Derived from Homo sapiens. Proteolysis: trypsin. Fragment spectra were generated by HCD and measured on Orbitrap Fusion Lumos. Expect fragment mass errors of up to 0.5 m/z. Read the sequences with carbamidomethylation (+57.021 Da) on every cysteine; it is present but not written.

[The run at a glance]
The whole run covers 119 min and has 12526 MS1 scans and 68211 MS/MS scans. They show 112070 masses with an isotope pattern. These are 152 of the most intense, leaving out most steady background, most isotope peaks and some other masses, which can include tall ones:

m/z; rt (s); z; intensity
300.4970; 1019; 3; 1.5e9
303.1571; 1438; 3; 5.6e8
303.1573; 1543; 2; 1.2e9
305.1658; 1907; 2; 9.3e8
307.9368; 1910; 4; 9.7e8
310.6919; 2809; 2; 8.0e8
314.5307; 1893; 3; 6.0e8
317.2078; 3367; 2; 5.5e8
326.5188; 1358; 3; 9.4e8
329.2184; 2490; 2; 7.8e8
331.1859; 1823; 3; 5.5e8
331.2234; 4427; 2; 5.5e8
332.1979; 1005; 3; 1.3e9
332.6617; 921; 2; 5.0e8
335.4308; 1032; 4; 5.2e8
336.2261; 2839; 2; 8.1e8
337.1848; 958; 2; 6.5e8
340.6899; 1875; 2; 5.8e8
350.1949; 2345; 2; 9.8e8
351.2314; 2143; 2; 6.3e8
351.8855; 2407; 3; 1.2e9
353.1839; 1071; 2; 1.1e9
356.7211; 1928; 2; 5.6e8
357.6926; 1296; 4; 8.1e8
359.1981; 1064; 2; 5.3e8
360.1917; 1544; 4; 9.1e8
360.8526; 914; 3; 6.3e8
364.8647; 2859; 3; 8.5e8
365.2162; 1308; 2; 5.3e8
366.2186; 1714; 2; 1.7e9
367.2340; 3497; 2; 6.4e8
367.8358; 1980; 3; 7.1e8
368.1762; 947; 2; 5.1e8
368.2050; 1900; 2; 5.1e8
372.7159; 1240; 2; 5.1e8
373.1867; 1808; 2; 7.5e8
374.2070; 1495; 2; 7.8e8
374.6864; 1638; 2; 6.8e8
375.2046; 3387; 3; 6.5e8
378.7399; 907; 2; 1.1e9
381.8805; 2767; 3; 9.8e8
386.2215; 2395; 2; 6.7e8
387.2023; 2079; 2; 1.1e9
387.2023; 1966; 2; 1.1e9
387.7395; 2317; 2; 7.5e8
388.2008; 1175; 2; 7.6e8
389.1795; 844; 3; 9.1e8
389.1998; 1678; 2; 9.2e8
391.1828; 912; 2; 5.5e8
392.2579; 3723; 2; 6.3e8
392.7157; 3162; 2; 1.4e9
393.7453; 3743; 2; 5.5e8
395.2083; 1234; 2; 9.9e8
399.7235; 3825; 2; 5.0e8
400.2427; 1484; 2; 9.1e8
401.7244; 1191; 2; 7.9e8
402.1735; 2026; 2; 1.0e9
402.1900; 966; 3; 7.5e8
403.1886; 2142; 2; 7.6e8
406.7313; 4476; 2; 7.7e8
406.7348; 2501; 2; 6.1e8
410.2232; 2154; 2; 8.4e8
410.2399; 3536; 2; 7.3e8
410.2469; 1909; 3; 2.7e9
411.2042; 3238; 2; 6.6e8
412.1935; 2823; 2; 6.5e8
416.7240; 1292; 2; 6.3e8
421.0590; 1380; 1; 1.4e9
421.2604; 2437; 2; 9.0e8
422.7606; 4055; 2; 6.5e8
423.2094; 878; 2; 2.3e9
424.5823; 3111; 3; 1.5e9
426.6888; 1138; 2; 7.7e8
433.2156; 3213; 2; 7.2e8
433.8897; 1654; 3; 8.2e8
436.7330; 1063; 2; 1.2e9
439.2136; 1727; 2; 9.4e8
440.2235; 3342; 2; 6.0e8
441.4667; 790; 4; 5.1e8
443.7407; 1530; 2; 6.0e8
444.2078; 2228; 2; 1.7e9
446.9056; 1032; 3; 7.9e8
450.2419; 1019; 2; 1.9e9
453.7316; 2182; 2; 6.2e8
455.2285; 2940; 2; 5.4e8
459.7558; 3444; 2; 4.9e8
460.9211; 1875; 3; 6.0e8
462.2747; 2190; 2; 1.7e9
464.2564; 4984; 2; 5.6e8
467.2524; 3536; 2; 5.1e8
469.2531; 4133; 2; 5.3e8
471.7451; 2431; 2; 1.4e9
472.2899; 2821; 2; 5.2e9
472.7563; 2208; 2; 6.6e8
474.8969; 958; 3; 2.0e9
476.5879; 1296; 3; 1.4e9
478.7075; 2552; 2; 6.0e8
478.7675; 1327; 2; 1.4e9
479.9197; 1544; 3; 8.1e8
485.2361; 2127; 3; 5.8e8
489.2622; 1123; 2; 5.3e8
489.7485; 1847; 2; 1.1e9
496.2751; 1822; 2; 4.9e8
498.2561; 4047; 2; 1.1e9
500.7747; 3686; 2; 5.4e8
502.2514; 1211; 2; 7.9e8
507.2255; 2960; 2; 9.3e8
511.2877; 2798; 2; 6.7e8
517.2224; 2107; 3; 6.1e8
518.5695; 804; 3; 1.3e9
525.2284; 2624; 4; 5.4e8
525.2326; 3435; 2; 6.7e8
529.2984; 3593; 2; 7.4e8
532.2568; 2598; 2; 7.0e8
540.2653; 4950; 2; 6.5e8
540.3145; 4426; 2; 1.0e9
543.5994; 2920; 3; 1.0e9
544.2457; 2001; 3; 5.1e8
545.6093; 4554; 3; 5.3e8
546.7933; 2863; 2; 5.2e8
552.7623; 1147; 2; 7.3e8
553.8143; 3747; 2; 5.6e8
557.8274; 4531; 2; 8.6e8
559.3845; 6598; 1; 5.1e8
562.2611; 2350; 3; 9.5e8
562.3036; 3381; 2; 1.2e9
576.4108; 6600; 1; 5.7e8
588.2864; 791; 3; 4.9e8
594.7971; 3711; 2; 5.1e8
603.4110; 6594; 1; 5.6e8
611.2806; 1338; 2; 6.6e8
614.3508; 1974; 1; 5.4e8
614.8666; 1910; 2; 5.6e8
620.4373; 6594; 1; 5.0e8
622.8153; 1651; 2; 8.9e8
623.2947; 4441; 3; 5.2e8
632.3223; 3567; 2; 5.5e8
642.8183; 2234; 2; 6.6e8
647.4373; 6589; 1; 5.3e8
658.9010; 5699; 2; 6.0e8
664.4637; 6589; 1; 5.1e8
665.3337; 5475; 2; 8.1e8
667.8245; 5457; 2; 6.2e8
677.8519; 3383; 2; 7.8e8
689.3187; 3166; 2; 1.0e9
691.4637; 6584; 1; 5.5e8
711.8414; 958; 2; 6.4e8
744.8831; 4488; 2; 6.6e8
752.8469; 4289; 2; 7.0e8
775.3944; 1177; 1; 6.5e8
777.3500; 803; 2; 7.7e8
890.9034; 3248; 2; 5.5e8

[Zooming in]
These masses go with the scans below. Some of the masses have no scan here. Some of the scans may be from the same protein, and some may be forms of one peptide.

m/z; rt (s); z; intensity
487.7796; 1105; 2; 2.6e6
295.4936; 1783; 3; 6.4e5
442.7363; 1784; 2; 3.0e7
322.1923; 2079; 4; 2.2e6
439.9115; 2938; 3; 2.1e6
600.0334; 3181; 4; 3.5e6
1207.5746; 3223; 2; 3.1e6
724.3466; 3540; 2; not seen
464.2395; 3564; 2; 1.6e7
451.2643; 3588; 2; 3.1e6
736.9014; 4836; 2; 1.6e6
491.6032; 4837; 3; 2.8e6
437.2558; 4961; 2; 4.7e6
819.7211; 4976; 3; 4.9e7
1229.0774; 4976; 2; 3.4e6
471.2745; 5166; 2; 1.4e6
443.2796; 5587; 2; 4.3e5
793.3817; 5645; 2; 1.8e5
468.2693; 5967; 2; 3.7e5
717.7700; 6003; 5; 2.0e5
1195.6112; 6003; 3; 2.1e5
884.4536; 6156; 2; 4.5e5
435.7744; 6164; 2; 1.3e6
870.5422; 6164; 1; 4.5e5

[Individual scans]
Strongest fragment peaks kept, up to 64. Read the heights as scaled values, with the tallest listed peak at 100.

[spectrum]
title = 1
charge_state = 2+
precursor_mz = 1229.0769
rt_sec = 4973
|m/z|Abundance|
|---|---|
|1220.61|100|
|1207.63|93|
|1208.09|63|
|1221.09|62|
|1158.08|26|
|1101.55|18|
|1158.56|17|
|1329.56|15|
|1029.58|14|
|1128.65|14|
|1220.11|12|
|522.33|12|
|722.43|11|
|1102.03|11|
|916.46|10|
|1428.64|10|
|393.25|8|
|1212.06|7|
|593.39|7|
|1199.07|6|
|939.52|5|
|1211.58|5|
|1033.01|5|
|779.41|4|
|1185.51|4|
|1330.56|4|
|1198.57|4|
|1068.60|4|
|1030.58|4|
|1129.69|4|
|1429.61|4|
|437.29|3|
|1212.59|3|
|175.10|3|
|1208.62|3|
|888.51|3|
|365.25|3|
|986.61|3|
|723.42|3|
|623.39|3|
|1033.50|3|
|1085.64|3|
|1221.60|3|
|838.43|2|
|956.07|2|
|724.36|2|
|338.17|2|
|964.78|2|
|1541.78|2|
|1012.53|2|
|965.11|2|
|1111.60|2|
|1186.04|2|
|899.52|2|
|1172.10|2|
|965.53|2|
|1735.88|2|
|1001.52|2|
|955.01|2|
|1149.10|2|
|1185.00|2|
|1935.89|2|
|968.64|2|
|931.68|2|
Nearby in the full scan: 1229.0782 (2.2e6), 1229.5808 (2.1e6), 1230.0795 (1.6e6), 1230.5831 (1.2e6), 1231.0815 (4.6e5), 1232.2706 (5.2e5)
Annotation:
  175.10 y1 +R
  338.17 y2 +Y
  437.29 y3 +V
  623.39 y5 +GE
  838.43 y7 +NT
  939.52 y8 +T
  1068.60 y9 +E
  1329.56 y11 +TC
  1428.64 y12 +V
  1541.78 y13 +I
  1735.88 y15 +GH
  1033.01 y18^2 +EAE
  1101.55 y19^2 +H
  1158.08 y20^2 +L
  393.25 b3 +(+43.01)-VLH
  522.33 b4 +E
  593.39 b5 +A
  722.43 b6 +E
  779.41 b7 +G
  916.46 b8 +H
  1029.58 b9 +I
  1128.65 b10 +V
  1012.53 b9-NH3
  1111.60 b10-NH3
  365.25 a3
  888.51 a8
  1220.11 precursor-H2O^2
  723.42 b6+i
  1030.58 b9+i
  1129.69 b10+i
  1330.56 y11+i
  1429.61 y12+i
Plausible peptides:
1. (+43.01)-VLHEAEGHIVTCETNTGEVYR, highly likely, 85%

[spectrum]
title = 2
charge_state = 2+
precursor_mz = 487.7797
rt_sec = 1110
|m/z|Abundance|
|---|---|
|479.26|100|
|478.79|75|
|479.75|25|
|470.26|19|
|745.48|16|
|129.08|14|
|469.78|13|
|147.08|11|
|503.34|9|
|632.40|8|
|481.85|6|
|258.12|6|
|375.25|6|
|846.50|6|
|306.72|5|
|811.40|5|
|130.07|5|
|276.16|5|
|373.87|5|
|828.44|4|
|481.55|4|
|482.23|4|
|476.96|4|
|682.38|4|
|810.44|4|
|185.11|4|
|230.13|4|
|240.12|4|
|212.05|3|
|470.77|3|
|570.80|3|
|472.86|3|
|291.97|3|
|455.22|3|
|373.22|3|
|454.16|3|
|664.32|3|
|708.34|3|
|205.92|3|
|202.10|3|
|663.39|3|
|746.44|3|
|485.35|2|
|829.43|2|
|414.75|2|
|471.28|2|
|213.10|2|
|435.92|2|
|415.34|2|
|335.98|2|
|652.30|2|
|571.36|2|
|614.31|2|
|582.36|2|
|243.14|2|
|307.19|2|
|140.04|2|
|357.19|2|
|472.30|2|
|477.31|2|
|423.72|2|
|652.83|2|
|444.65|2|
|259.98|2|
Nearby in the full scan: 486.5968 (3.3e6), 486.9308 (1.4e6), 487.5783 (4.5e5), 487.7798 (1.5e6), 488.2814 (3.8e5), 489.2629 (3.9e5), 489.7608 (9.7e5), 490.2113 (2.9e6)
Annotation:
  147.08 y1 +K
  276.16 y2 +E
  375.25 y3 +V
  503.34 y4 +K
  632.40 y5 +E
  745.48 y6 +L
  846.50 y7 +T
  230.13 b2 +QT
  472.30 b4 +LE
  828.44 b7 +KVE
  129.08 y1-H2O
  258.12 y2-H2O
  357.19 y3-H2O
  485.35 y4-H2O
  614.31 y5-H2O
  212.05 b2-H2O
  454.16 b4-H2O
  455.22 b4-NH3
  582.36 b5-H2O
  682.38 b6-NH3
  810.44 b7-H2O
  811.40 b7-NH3
  202.10 a2
  479.26 precursor-H2O^2
  746.44 y6+i
Plausible peptides:
1. QTLEKVEK, almost certain, 99%

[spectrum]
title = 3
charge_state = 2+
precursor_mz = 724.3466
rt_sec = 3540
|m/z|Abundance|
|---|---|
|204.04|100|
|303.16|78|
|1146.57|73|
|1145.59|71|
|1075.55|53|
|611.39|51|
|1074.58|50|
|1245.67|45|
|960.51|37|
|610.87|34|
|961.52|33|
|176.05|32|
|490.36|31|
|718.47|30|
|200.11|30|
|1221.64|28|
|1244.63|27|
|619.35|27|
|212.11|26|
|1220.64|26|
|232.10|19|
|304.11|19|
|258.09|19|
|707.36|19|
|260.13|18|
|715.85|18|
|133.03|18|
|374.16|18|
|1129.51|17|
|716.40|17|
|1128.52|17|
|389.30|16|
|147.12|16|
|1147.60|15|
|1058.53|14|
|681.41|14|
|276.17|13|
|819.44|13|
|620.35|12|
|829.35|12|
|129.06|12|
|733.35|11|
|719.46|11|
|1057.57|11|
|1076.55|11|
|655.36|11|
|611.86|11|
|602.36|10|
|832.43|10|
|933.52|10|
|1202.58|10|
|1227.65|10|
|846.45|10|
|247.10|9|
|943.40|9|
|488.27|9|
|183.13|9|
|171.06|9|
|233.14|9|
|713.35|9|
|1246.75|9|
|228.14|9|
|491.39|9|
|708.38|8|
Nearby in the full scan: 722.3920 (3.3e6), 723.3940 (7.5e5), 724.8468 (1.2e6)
Annotation:
  147.12 y1 +K
  276.17 y2 +E
  389.30 y3 +L
  490.36 y4 +T
  619.35 y5 +E
  718.47 y6 +V
  846.45 y7 +Q
  960.51 y8 +N
  1074.58 y9 +N
  1145.59 y10 +A
  1244.63 y11 +V
  204.04 b1 +(+43.01)-C
  303.16 b2 +V
  374.16 b3 +A
  488.27 b4 +N
  829.35 b7 +NQV
  129.06 y1-H2O
  1057.57 y9-NH3
  1227.65 y11-NH3
  713.35 b6-NH3
  176.05 a1
  602.36 y5-NH3 or b5
  491.39 y4+i
  620.35 y5+i
  719.46 y6+i
Plausible peptides:
1. (+43.01)-CVANNQVETLEK, highly likely, 90%

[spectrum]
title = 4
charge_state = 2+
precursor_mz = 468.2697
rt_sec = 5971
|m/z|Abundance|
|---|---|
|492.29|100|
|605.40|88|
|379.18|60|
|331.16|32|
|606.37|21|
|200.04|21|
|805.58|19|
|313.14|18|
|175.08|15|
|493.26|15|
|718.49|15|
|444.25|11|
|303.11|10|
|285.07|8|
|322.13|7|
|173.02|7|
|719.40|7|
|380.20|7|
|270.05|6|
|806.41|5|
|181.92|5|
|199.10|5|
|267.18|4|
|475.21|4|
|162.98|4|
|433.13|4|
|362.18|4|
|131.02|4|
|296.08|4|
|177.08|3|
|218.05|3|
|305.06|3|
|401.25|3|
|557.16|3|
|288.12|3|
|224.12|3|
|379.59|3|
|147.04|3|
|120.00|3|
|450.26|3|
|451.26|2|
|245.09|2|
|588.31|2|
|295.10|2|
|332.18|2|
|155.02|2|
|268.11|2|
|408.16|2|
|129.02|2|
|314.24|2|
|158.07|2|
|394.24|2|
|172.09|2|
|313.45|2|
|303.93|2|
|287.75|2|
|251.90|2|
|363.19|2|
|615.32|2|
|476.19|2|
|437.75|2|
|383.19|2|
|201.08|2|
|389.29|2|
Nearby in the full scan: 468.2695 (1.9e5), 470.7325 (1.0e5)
Annotation:
  175.08 y1 +R
  322.13 y2 +F
  379.18 y3 +G
  492.29 y4 +L
  605.40 y5 +L
  718.49 y6 +L
  805.58 y7 +S
  131.02 b1 +(+43.01)-S
  218.05 b2 +S
  331.16 b3 +L
  444.25 b4 +L
  362.18 y3-NH3
  475.21 y4-NH3
  588.31 y5-NH3
  200.04 b2-H2O
  313.14 b3-H2O
  303.11 a3 or y5^2
  120.00 F immonium
  476.19 y4-NH3+i
  493.26 y4+i
  606.37 y5+i
  719.40 y6+i
  806.41 y7+i
Plausible peptides:
1. (+43.01)-SSLLLGFR, highly likely, 90%

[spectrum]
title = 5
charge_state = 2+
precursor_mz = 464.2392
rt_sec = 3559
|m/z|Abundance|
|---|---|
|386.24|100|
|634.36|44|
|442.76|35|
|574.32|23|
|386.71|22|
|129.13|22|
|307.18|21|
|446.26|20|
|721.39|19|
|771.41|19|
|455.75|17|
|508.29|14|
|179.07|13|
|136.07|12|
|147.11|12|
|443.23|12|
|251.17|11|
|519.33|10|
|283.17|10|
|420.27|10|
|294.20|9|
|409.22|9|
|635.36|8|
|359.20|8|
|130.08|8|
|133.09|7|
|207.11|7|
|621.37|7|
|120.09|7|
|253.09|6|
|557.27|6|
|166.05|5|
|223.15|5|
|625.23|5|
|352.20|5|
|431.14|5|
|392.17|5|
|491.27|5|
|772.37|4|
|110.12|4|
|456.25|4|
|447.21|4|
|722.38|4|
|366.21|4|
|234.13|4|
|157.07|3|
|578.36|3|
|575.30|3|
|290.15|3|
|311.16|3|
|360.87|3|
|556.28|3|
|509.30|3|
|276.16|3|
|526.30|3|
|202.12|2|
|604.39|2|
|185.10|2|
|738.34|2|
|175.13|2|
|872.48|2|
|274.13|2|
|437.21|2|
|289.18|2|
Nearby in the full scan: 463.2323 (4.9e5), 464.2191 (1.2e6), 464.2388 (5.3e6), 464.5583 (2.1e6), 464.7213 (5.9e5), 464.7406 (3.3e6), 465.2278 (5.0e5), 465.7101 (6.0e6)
Annotation:
  147.11 y1 +K
  307.18 y2 +C
  420.27 y3 +L
  519.33 y4 +V
  634.36 y5 +D
  771.41 y6 +H
  386.24 y6^2
  157.07 b1 +(+43.01)-I
  294.20 b2 +H
  409.22 b3 +D
  508.29 b4 +V
  621.37 b5 +L
  289.18 y2-H2O
  290.15 y2-NH3
  276.16 b2-H2O
  129.13 a1 or y1-H2O
  110.12 H immonium
  509.30 b4+i
  635.36 y5+i
  772.37 y6+i
Plausible peptides:
1. (+43.01)-IHDVLCK, highly likely, 90%

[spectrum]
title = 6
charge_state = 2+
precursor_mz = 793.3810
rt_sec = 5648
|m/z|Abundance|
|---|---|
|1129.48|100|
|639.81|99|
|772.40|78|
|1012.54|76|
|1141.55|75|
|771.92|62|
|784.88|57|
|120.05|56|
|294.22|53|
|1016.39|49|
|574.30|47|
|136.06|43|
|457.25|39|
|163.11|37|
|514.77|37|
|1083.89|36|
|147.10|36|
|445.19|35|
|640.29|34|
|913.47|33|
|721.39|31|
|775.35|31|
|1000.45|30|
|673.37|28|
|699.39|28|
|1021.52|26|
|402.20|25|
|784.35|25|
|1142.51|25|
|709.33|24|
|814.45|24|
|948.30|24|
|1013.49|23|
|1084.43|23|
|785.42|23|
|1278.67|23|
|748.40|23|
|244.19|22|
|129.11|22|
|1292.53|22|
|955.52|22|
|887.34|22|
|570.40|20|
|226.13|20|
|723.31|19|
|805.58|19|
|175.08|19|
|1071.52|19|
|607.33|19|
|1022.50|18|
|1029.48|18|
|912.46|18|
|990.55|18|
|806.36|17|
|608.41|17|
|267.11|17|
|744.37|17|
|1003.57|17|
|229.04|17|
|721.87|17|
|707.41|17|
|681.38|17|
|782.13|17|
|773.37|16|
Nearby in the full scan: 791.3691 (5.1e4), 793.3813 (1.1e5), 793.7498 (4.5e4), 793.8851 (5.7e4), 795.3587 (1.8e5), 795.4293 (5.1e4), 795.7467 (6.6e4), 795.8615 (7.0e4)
Annotation:
  147.10 y1 +K
  294.22 y2 +F
  457.25 y3 +Y
  570.40 y4 +I
  699.39 y5 +E
  814.45 y6 +D
  913.47 y7 +V
  1012.54 y8 +V
  1141.55 y9 +E
  1278.67 y10 +H
  639.81 y10^2
  721.39 y11^2 +Y
  445.19 b3 +(+43.01)-TYH
  574.30 b4 +E
  673.37 b5 +V
  772.40 b6 +V
  887.34 b7 +D
  1016.39 b8 +E
  1129.48 b9 +I
  1292.53 b10 +Y
  129.11 y1-H2O
  681.38 y5-H2O
  744.37 a6
  784.35 precursor-H2O^2
  120.05 F immonium
  136.06 Y immonium
  773.37 b6+i
  1013.49 y8+i
  1142.51 y9+i
Plausible peptides:
1. (+43.01)-TYHEVVDEIYFK, highly likely, 85%

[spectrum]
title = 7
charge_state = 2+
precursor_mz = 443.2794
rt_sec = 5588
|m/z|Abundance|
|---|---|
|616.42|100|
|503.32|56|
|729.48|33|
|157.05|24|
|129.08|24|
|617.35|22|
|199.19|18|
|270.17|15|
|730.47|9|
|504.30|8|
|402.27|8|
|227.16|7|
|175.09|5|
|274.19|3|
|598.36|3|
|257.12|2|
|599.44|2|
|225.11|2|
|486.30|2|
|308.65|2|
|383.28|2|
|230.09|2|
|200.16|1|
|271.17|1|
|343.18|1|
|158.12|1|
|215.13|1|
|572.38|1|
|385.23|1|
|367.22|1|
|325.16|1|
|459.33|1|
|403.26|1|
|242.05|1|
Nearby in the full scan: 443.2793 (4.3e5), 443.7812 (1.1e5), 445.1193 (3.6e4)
Annotation:
  175.09 y1 +R
  274.19 y2 +V
  402.27 y3 +Q
  503.32 y4 +T
  616.42 y5 +I
  729.48 y6 +I
  157.05 b1 +(+43.01)-L
  270.17 b2 +I
  257.12 y2-NH3
  598.36 y5-H2O
  129.08 a1
  403.26 y3+i
  504.30 y4+i
  617.35 y5+i
  730.47 y6+i
Plausible peptides:
1. (+43.01)-LIITQVR, highly likely, 85%

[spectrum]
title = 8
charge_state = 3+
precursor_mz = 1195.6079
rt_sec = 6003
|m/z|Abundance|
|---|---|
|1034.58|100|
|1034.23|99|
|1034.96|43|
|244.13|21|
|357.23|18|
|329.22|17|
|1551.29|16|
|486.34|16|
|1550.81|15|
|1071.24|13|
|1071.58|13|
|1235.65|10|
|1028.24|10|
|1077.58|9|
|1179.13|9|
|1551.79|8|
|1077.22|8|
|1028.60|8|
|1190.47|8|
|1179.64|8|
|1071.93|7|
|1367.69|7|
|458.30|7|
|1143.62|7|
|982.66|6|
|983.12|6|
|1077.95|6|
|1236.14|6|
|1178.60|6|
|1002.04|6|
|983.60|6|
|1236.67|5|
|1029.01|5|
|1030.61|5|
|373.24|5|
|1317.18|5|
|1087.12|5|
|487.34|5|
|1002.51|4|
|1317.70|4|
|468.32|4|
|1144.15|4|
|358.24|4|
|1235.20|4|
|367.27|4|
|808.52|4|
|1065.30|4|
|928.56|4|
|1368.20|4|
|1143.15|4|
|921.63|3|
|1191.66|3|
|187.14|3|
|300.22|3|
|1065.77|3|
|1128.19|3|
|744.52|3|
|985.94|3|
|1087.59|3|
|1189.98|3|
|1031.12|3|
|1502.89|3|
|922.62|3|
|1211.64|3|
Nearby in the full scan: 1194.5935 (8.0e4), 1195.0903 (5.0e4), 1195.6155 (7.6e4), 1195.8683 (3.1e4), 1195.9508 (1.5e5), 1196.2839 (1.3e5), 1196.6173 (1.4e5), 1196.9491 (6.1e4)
Annotation:
  982.66 y8
  1143.15 y20^2
  1178.60 y21^2 +A
  1235.20 y22^2 +L
  1034.23 y28^3
  1077.22 y29^3 +E
  187.14 b2 +DA
  244.13 b3 +G
  357.23 b4 +I
  486.34 b5 +E
  468.32 b5-H2O
  1211.64 b12-H2O
  329.22 a4
  458.30 a5
  358.24 b4+i
  487.34 b5+i
Plausible peptides:
1. DAGIEPGPDTYLALLNAYAEKGDIDHVKQTLEK, highly likely, 90%

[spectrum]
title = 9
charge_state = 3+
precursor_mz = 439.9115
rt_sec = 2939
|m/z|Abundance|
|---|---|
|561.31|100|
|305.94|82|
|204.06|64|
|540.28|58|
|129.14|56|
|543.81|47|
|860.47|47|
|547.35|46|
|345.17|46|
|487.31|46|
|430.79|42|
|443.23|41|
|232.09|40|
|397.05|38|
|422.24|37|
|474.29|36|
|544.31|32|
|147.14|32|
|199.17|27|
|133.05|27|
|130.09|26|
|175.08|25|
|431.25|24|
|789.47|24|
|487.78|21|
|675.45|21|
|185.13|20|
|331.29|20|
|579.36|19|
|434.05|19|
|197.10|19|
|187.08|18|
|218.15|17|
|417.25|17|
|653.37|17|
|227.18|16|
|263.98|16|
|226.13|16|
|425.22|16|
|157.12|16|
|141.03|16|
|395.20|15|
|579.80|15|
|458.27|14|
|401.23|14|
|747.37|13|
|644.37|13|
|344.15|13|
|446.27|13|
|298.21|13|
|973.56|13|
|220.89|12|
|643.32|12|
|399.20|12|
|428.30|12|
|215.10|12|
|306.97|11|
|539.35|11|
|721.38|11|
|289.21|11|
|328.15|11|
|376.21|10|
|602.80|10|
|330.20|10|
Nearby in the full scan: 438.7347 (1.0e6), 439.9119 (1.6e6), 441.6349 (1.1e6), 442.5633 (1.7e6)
Annotation:
  147.14 y1 +K
  218.15 y2 +A
  331.29 y3 +L
  446.27 y4 +D
  547.35 y5 +T
  675.45 y6 +K
  226.13 y6^3
  789.47 y7 +N
  395.20 y7^2
  860.47 y8 +A
  430.79 y8^2
  973.56 y9 +L
  487.31 y9^2
  543.81 y10^2 +L
  579.36 y11^2 +A
  232.09 b2 +CA
  345.17 b3 +L
  458.27 b4 +L
  643.32 b6 +AN
  129.14 y1-H2O
  133.05 a1
  204.06 a2
  434.05 precursor-H2O^3
Plausible peptides:
1. CALLANKTDLAK, almost certain, 99%

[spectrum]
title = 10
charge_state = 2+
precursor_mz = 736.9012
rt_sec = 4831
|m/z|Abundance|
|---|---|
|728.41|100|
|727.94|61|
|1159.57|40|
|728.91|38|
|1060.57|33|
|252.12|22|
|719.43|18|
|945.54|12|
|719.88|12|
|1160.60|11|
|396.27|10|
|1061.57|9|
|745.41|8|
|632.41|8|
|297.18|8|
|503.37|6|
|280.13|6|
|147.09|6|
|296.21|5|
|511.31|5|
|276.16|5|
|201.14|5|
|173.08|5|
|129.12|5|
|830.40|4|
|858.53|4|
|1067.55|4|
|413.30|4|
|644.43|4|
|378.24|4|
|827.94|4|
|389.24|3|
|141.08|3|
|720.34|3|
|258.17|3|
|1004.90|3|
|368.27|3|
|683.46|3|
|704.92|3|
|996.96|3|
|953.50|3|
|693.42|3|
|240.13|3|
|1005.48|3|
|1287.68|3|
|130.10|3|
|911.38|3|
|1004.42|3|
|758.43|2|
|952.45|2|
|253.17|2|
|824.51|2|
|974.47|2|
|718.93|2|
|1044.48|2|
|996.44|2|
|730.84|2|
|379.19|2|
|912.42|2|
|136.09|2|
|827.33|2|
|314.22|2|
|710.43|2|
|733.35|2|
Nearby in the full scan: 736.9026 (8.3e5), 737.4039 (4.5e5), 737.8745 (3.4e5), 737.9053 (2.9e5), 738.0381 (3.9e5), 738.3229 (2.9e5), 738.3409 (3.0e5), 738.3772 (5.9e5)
Annotation:
  147.09 y1 +K
  389.24 y3 +QN
  745.41 y7
  945.54 y9 +TV
  1060.57 y10 +D
  413.30 b4
  129.12 y1-H2O
  396.27 b4-NH3
  710.43 b7-H2O
  727.94 precursor-H2O^2
  1061.57 y10+i
Plausible peptides:
1. LELGDTVVLGSQNK, highly likely, 90%

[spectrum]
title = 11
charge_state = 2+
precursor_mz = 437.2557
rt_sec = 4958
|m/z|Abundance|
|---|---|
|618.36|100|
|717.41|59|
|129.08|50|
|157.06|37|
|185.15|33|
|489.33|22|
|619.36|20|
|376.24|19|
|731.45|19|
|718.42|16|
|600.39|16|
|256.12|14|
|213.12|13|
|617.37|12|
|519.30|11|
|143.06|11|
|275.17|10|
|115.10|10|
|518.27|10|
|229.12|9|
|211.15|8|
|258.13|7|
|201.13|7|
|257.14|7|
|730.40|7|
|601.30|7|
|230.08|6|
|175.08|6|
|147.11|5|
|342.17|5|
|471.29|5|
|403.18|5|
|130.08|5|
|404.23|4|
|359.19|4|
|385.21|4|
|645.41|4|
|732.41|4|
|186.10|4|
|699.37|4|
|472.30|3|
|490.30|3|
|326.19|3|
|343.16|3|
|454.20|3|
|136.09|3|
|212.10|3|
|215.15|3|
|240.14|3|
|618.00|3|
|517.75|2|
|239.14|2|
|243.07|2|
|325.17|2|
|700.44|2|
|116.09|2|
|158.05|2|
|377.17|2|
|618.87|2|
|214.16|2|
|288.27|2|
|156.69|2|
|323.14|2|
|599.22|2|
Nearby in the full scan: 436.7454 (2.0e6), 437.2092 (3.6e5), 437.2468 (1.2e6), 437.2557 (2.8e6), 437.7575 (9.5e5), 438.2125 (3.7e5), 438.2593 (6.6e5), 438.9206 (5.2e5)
Annotation:
  147.11 y1 +K
  275.17 y2 +Q
  376.24 y3 +T
  489.33 y4 +L
  618.36 y5 +E
  717.41 y6 +V
  157.06 b1 +(+43.01)-L
  256.12 b2 +V
  385.21 b3 +E
  258.13 y2-NH3
  471.29 y4-H2O
  600.39 y5-H2O
  129.08 a1
  377.17 y3+i
  490.30 y4+i
  718.42 y6+i
Plausible peptides:
1. (+43.01)-LVELTQK, highly likely, 85%

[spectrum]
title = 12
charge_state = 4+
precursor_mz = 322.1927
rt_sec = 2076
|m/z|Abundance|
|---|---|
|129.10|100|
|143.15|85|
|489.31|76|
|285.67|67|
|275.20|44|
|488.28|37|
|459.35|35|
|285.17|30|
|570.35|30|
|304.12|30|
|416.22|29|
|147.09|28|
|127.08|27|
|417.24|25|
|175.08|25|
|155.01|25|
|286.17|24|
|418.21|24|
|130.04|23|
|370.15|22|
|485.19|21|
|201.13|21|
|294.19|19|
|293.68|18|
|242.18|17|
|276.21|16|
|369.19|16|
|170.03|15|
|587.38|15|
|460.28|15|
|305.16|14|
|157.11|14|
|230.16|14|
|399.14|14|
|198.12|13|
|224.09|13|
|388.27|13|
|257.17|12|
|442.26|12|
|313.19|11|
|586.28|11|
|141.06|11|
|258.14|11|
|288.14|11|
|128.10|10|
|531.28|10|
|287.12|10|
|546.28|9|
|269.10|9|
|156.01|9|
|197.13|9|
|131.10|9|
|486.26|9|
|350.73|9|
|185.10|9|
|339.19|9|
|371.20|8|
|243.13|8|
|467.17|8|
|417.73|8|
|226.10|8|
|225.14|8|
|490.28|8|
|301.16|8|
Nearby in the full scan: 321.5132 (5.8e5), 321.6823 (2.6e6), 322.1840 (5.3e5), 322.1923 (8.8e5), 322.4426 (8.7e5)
Annotation:
  147.09 y1 +K
  459.35 y4 +IKA
  587.38 y5 +Q
  143.15 b1 +(+43.01)-V
  230.16 b2 +S
  586.28 b5 +QLD
  293.68 b5^2
  129.10 y1-H2O
  570.35 b10^2 or y5-NH3
  460.28 y4+i
Plausible peptides:
1. (+43.01)-VSQLDIQIKAK, more likely than not, 70%
2. KLQATVQELQK, less likely, 10%

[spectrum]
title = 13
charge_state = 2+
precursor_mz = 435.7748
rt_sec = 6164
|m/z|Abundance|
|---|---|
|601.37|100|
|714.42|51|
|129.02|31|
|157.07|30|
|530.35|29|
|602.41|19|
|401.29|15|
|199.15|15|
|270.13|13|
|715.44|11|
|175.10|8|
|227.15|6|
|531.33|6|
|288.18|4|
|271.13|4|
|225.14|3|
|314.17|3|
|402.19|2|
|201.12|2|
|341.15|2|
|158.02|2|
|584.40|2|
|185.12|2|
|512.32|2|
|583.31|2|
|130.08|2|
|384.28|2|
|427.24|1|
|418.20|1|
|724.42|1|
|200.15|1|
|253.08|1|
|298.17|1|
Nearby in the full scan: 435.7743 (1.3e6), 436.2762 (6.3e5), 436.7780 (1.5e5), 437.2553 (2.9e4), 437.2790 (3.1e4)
Annotation:
  175.10 y1 +R
  288.18 y2 +L
  401.29 y3 +I
  530.35 y4 +E
  601.37 y5 +A
  714.42 y6 +L
  157.07 b1 +(+43.01)-L
  270.13 b2 +L
  341.15 b3 +A
  512.32 y4-H2O
  584.40 y5-NH3
  129.02 a1
  402.19 y3+i
  531.33 y4+i
  602.41 y5+i
  715.44 y6+i
Plausible peptides:
1. (+43.01)-LLAEILR, highly likely, 85%

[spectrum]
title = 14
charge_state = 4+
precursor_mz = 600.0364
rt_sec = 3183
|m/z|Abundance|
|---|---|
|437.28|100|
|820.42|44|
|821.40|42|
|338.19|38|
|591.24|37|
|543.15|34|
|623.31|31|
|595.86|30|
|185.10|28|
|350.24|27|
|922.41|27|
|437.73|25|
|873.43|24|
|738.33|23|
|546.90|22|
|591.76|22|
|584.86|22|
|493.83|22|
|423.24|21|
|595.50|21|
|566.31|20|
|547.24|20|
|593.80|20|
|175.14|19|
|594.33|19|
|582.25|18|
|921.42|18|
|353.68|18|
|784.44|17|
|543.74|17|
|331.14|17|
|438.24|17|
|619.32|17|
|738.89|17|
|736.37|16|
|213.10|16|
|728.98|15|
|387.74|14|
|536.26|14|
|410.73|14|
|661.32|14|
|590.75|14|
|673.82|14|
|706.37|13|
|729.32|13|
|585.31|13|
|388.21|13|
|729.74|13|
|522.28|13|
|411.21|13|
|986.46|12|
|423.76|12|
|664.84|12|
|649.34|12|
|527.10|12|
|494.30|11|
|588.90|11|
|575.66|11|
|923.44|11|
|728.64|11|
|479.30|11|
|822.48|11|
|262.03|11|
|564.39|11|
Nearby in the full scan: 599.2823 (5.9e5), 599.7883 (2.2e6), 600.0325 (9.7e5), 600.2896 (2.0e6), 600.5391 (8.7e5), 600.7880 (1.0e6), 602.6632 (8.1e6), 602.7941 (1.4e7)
Compared with scan 1, the neutral mass is about 60.02 Da lighter. The peaks in common include that scan's y1, y2, y3 and y5.
Annotation:
  175.14 y1 +R
  338.19 y2 +Y
  437.28 y3 +V
  566.31 y4 +E
  623.31 y5 +G
  821.40 y7 +N(-17.03)T
  411.21 y7^2
  922.41 y8 +T
  213.10 b2 +VL
  350.24 b3 +H
  479.30 b4 +E
  736.37 b7 +AEG
  873.43 b8 +H
  986.46 b9 +I
  493.83 b9^2
  543.15 b10^2 +V
  593.80 b11^2 +T
  673.82 b12^2 +C
  738.33 b13^2 +E
  661.32 b6-H2O
  522.28 a5
  706.37 y12^2 or y6-H2O
  729.32 b13-H2O^2 or y19^3
  595.86 precursor-H2O^4
  822.48 y7+i
  923.44 y8+i
Plausible peptides:
1. VLHEAEGHIVTCETN(-17.03)TGEVYR, more likely than not, 70%

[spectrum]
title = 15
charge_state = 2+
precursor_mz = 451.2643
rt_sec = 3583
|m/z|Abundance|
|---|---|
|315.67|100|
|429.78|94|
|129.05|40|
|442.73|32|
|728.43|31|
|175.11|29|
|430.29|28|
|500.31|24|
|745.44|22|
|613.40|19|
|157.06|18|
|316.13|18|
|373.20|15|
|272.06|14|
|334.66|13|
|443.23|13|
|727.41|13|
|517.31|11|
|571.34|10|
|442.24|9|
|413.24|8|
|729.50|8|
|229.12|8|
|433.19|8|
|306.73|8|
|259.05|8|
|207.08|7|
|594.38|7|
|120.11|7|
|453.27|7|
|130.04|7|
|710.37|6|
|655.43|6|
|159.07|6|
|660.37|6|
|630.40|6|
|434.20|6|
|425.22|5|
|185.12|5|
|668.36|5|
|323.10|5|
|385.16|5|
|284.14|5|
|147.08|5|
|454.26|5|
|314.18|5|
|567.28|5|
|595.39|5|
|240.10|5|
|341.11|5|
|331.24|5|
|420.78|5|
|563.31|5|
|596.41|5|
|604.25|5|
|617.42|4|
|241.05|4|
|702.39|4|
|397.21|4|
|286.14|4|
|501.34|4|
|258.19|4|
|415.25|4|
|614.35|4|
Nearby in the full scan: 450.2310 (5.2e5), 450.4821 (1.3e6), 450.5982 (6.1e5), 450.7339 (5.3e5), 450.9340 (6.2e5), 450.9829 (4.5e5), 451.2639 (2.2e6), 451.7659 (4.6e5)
Annotation:
  175.11 y1 +R
  331.24 y2 +R
  430.29 y3 +V
  517.31 y4 +S
  630.40 y5 +L
  315.67 y5^2
  745.44 y6 +D
  373.20 y6^2
  157.06 b1 +(+43.01)-L
  272.06 b2 +D
  385.16 b3 +L
  571.34 b5 +SV
  727.41 b6 +R
  314.18 y2-NH3
  413.24 y3-NH3
  500.31 y4-NH3
  613.40 y5-NH3
  728.43 y6-NH3
  710.37 b6-NH3
  129.05 a1
  442.73 precursor-H2O^2
  443.23 precursor-NH3^2
  501.34 y4-NH3+i
  614.35 y5-NH3+i
  729.50 y6-NH3+i
Plausible peptides:
1. (+43.01)-LDLSVRR, highly likely, 90%

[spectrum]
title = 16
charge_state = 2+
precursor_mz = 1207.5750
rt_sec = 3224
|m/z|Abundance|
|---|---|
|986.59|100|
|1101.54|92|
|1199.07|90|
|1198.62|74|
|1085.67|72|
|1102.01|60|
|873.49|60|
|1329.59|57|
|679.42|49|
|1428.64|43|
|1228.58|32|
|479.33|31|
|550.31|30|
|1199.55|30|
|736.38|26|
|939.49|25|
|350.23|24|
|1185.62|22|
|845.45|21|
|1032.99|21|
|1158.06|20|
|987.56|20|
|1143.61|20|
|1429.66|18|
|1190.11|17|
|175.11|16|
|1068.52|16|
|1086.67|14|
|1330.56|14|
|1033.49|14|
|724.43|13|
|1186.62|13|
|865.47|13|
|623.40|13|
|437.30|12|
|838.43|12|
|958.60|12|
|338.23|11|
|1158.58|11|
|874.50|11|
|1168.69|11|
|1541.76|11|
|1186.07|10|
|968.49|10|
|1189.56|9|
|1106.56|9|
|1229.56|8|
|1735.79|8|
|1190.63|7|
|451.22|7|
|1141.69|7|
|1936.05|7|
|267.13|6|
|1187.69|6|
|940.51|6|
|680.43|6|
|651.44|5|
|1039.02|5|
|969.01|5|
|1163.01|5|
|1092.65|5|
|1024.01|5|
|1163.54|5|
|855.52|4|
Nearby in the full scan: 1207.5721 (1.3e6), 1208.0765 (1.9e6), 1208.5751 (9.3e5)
Against scan 1, the neutral mass is about 43.00 Da lighter. The peaks in common include scan 1's y9, y11, y12, y13, y15, y18^2, y19^2 and y20^2. Moved by the same mass: that scan's b3 to 350.23, b4 to 479.33, b5 to 550.31, b6 to 679.42, b7 to 736.38.
Annotation:
  175.11 y1 +R
  338.23 y2 +Y
  437.30 y3 +V
  623.40 y5 +GE
  724.43 y6 +T
  838.43 y7 +N
  939.49 y8 +T
  1068.52 y9 +E
  1228.58 y10 +C
  1329.59 y11 +T
  1428.64 y12 +V
  1541.76 y13 +I
  1735.79 y15 +GH
  1936.05 y17 +AE
  1032.99 y18^2 +E
  1101.54 y19^2 +H
  1158.06 y20^2 +L
  350.23 b3 +VLH
  479.33 b4 +E
  550.31 b5 +A
  679.42 b6 +E
  736.38 b7 +G
  873.49 b8 +H
  986.59 b9 +I
  1085.67 b10 +V
  1039.02 b19^2
  1024.01 y18-H2O^2
  1092.65 y19-H2O^2
  855.52 b8-H2O
  1168.69 b11-H2O
  451.22 a4
  651.44 a6
  845.45 a8
  958.60 a9
  968.49 b9-H2O or y17^2
  1198.62 precursor-H2O^2
  680.43 b6+i
  874.50 b8+i
  940.51 y8+i
  987.56 b9+i
  1086.67 b10+i
  1229.56 y10+i
  1330.56 y11+i
  1429.66 y12+i
Plausible peptides:
1. VLHEAEGHIVTCETNTGEVYR, almost certain, 99%

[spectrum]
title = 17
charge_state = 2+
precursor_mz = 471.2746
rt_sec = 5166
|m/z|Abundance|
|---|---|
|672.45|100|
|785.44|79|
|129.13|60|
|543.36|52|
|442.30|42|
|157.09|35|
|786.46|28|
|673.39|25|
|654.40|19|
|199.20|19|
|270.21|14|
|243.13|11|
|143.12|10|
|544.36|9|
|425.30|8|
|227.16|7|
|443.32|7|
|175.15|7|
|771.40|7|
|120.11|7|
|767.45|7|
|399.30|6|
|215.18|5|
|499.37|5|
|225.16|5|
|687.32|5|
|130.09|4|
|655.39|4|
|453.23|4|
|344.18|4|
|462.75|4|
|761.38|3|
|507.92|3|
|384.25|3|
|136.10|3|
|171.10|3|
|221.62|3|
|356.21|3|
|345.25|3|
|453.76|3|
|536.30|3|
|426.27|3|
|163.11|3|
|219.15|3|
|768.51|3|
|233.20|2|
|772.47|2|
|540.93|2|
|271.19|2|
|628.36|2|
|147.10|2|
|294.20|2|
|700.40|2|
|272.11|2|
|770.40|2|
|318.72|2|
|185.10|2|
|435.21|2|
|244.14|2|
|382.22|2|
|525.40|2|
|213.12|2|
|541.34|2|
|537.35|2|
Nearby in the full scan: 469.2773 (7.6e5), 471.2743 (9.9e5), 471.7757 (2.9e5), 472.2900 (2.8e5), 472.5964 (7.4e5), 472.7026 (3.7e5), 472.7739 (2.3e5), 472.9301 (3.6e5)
Annotation:
  175.15 y1 +R
  345.25 y3 +GI
  442.30 y4 +P
  543.36 y5 +T
  672.45 y6 +E
  785.44 y7 +I
  157.09 b1 +(+43.01)-I
  270.21 b2 +I
  399.30 b3 +E
  654.40 b6 +TPG
  425.30 y4-NH3
  525.40 y5-H2O
  129.13 a1
  426.27 y4-NH3+i
  443.32 y4+i
  544.36 y5+i
  673.39 y6+i
  786.46 y7+i
Plausible peptides:
1. (+43.01)-IIETPGIR, highly likely, 90%

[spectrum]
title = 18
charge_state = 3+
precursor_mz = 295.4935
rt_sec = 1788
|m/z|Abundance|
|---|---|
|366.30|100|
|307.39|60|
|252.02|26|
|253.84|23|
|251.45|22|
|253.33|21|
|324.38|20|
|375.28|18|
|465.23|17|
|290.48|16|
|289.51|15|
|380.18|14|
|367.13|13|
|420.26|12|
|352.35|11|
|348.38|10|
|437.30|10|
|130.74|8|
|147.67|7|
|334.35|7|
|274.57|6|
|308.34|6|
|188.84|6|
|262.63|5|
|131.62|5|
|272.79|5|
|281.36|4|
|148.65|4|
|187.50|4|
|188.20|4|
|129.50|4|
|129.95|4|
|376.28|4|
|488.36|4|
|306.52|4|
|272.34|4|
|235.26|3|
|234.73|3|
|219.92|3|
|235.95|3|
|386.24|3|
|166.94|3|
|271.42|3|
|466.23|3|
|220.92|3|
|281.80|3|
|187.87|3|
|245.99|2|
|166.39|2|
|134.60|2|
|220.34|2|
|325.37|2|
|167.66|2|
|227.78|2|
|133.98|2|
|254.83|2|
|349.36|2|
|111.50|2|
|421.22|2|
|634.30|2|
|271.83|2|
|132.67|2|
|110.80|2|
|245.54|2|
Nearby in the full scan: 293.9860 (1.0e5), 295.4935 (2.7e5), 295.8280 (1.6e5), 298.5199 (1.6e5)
Relative to scan 5, the neutral mass is about 43.01 Da lighter. Shared peaks include scan 5's y2 and y3. Shifted by that mass: scan 5's b3 to 366.30, b4 to 465.23.
Annotation:
  307.39 y2 +CK
  420.26 y3 +L
  366.30 b3 +IHD
  465.23 b4 +V
  348.38 b3-H2O
  367.13 b3+i
  421.22 y3+i
  466.23 b4+i
Plausible peptides:
1. IHDVLCK, highly likely, 95%

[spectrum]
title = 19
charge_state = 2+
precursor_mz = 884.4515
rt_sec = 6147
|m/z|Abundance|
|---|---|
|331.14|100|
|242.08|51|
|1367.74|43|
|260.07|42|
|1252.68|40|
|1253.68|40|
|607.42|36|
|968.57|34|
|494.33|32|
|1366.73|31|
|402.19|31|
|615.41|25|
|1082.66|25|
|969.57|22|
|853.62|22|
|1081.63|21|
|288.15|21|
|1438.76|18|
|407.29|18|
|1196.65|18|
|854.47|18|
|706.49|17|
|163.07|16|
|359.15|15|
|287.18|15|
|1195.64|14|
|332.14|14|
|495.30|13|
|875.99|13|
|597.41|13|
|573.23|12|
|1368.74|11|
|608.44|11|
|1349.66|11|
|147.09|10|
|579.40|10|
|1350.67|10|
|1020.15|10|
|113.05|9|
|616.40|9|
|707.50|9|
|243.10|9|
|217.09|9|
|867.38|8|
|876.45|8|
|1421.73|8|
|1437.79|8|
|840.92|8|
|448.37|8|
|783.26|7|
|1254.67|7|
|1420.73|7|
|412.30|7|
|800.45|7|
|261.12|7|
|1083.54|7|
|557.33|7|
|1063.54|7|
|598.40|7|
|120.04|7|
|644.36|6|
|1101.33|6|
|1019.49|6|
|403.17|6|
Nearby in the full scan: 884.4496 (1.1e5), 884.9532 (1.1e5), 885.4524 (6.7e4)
Annotation: no assignments
Plausible peptides: unknown

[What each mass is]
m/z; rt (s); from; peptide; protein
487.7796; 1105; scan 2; QTLEKVEK; LRPPRC
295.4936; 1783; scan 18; IHDVLCK; LRPPRC
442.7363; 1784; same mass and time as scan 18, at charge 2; IHDVLCK; LRPPRC
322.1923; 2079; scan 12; (+43.01)-VSQLDIQIKAK (uncertain); EEA1, if the peptide is right
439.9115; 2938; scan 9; CALLANKTDLAK; LRPPRC
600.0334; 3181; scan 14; VLHEAEGHIVTCETN(-17.03)TGEVYR (uncertain); SNRPD3, if the peptide is right
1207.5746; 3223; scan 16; VLHEAEGHIVTCETNTGEVYR; SNRPD3
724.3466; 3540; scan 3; (+43.01)-CVANNQVETLEK; LRPPRC
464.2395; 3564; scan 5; (+43.01)-IHDVLCK; LRPPRC
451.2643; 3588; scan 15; (+43.01)-LDLSVRR; LRPPRC (or a close relative)
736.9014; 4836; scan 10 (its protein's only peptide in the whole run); LELGDTVVLGSQNK; FZD6 (rests on one peptide)
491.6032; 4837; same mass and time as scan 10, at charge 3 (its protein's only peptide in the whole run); LELGDTVVLGSQNK; FZD6 (rests on one peptide)
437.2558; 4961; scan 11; (+43.01)-LVELTQK; LRPPRC (or a close relative)
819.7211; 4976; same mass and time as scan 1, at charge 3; (+43.01)-VLHEAEGHIVTCETNTGEVYR; SNRPD3
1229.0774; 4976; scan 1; (+43.01)-VLHEAEGHIVTCETNTGEVYR; SNRPD3
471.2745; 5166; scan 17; (+43.01)-IIETPGIR; LRPPRC
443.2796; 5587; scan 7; (+43.01)-LIITQVR; LRPPRC (or a close relative)
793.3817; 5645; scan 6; (+43.01)-TYHEVVDEIYFK; PRPF38B
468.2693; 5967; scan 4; (+43.01)-SSLLLGFR; LRPPRC
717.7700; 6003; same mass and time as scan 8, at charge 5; DAGIEPGPDTYLALLNAYAEKGDIDHVKQTLEK; LRPPRC
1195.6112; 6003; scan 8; DAGIEPGPDTYLALLNAYAEKGDIDHVKQTLEK; LRPPRC
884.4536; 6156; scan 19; unknown; -
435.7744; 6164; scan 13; (+43.01)-LLAEILR; LRPPRC (or a close relative)
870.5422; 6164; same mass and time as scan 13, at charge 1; (+43.01)-LLAEILR; LRPPRC (or a close relative)

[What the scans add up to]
- Scans 2, 3, 4, 5, 7, 8, 9, 11, 13, 15, 17 and 18: 11 peptides of Leucine-rich PPR motif-containing protein, mitochondrial (LRPPRC, P42704). These scans cover residues 90-96, 260-295, 413-424, 542-549, 858-864, 910-917, 930-948, 995-1001 and 1110-1116 of its 1394 residues. 4 of the peptides could also come from a close relative.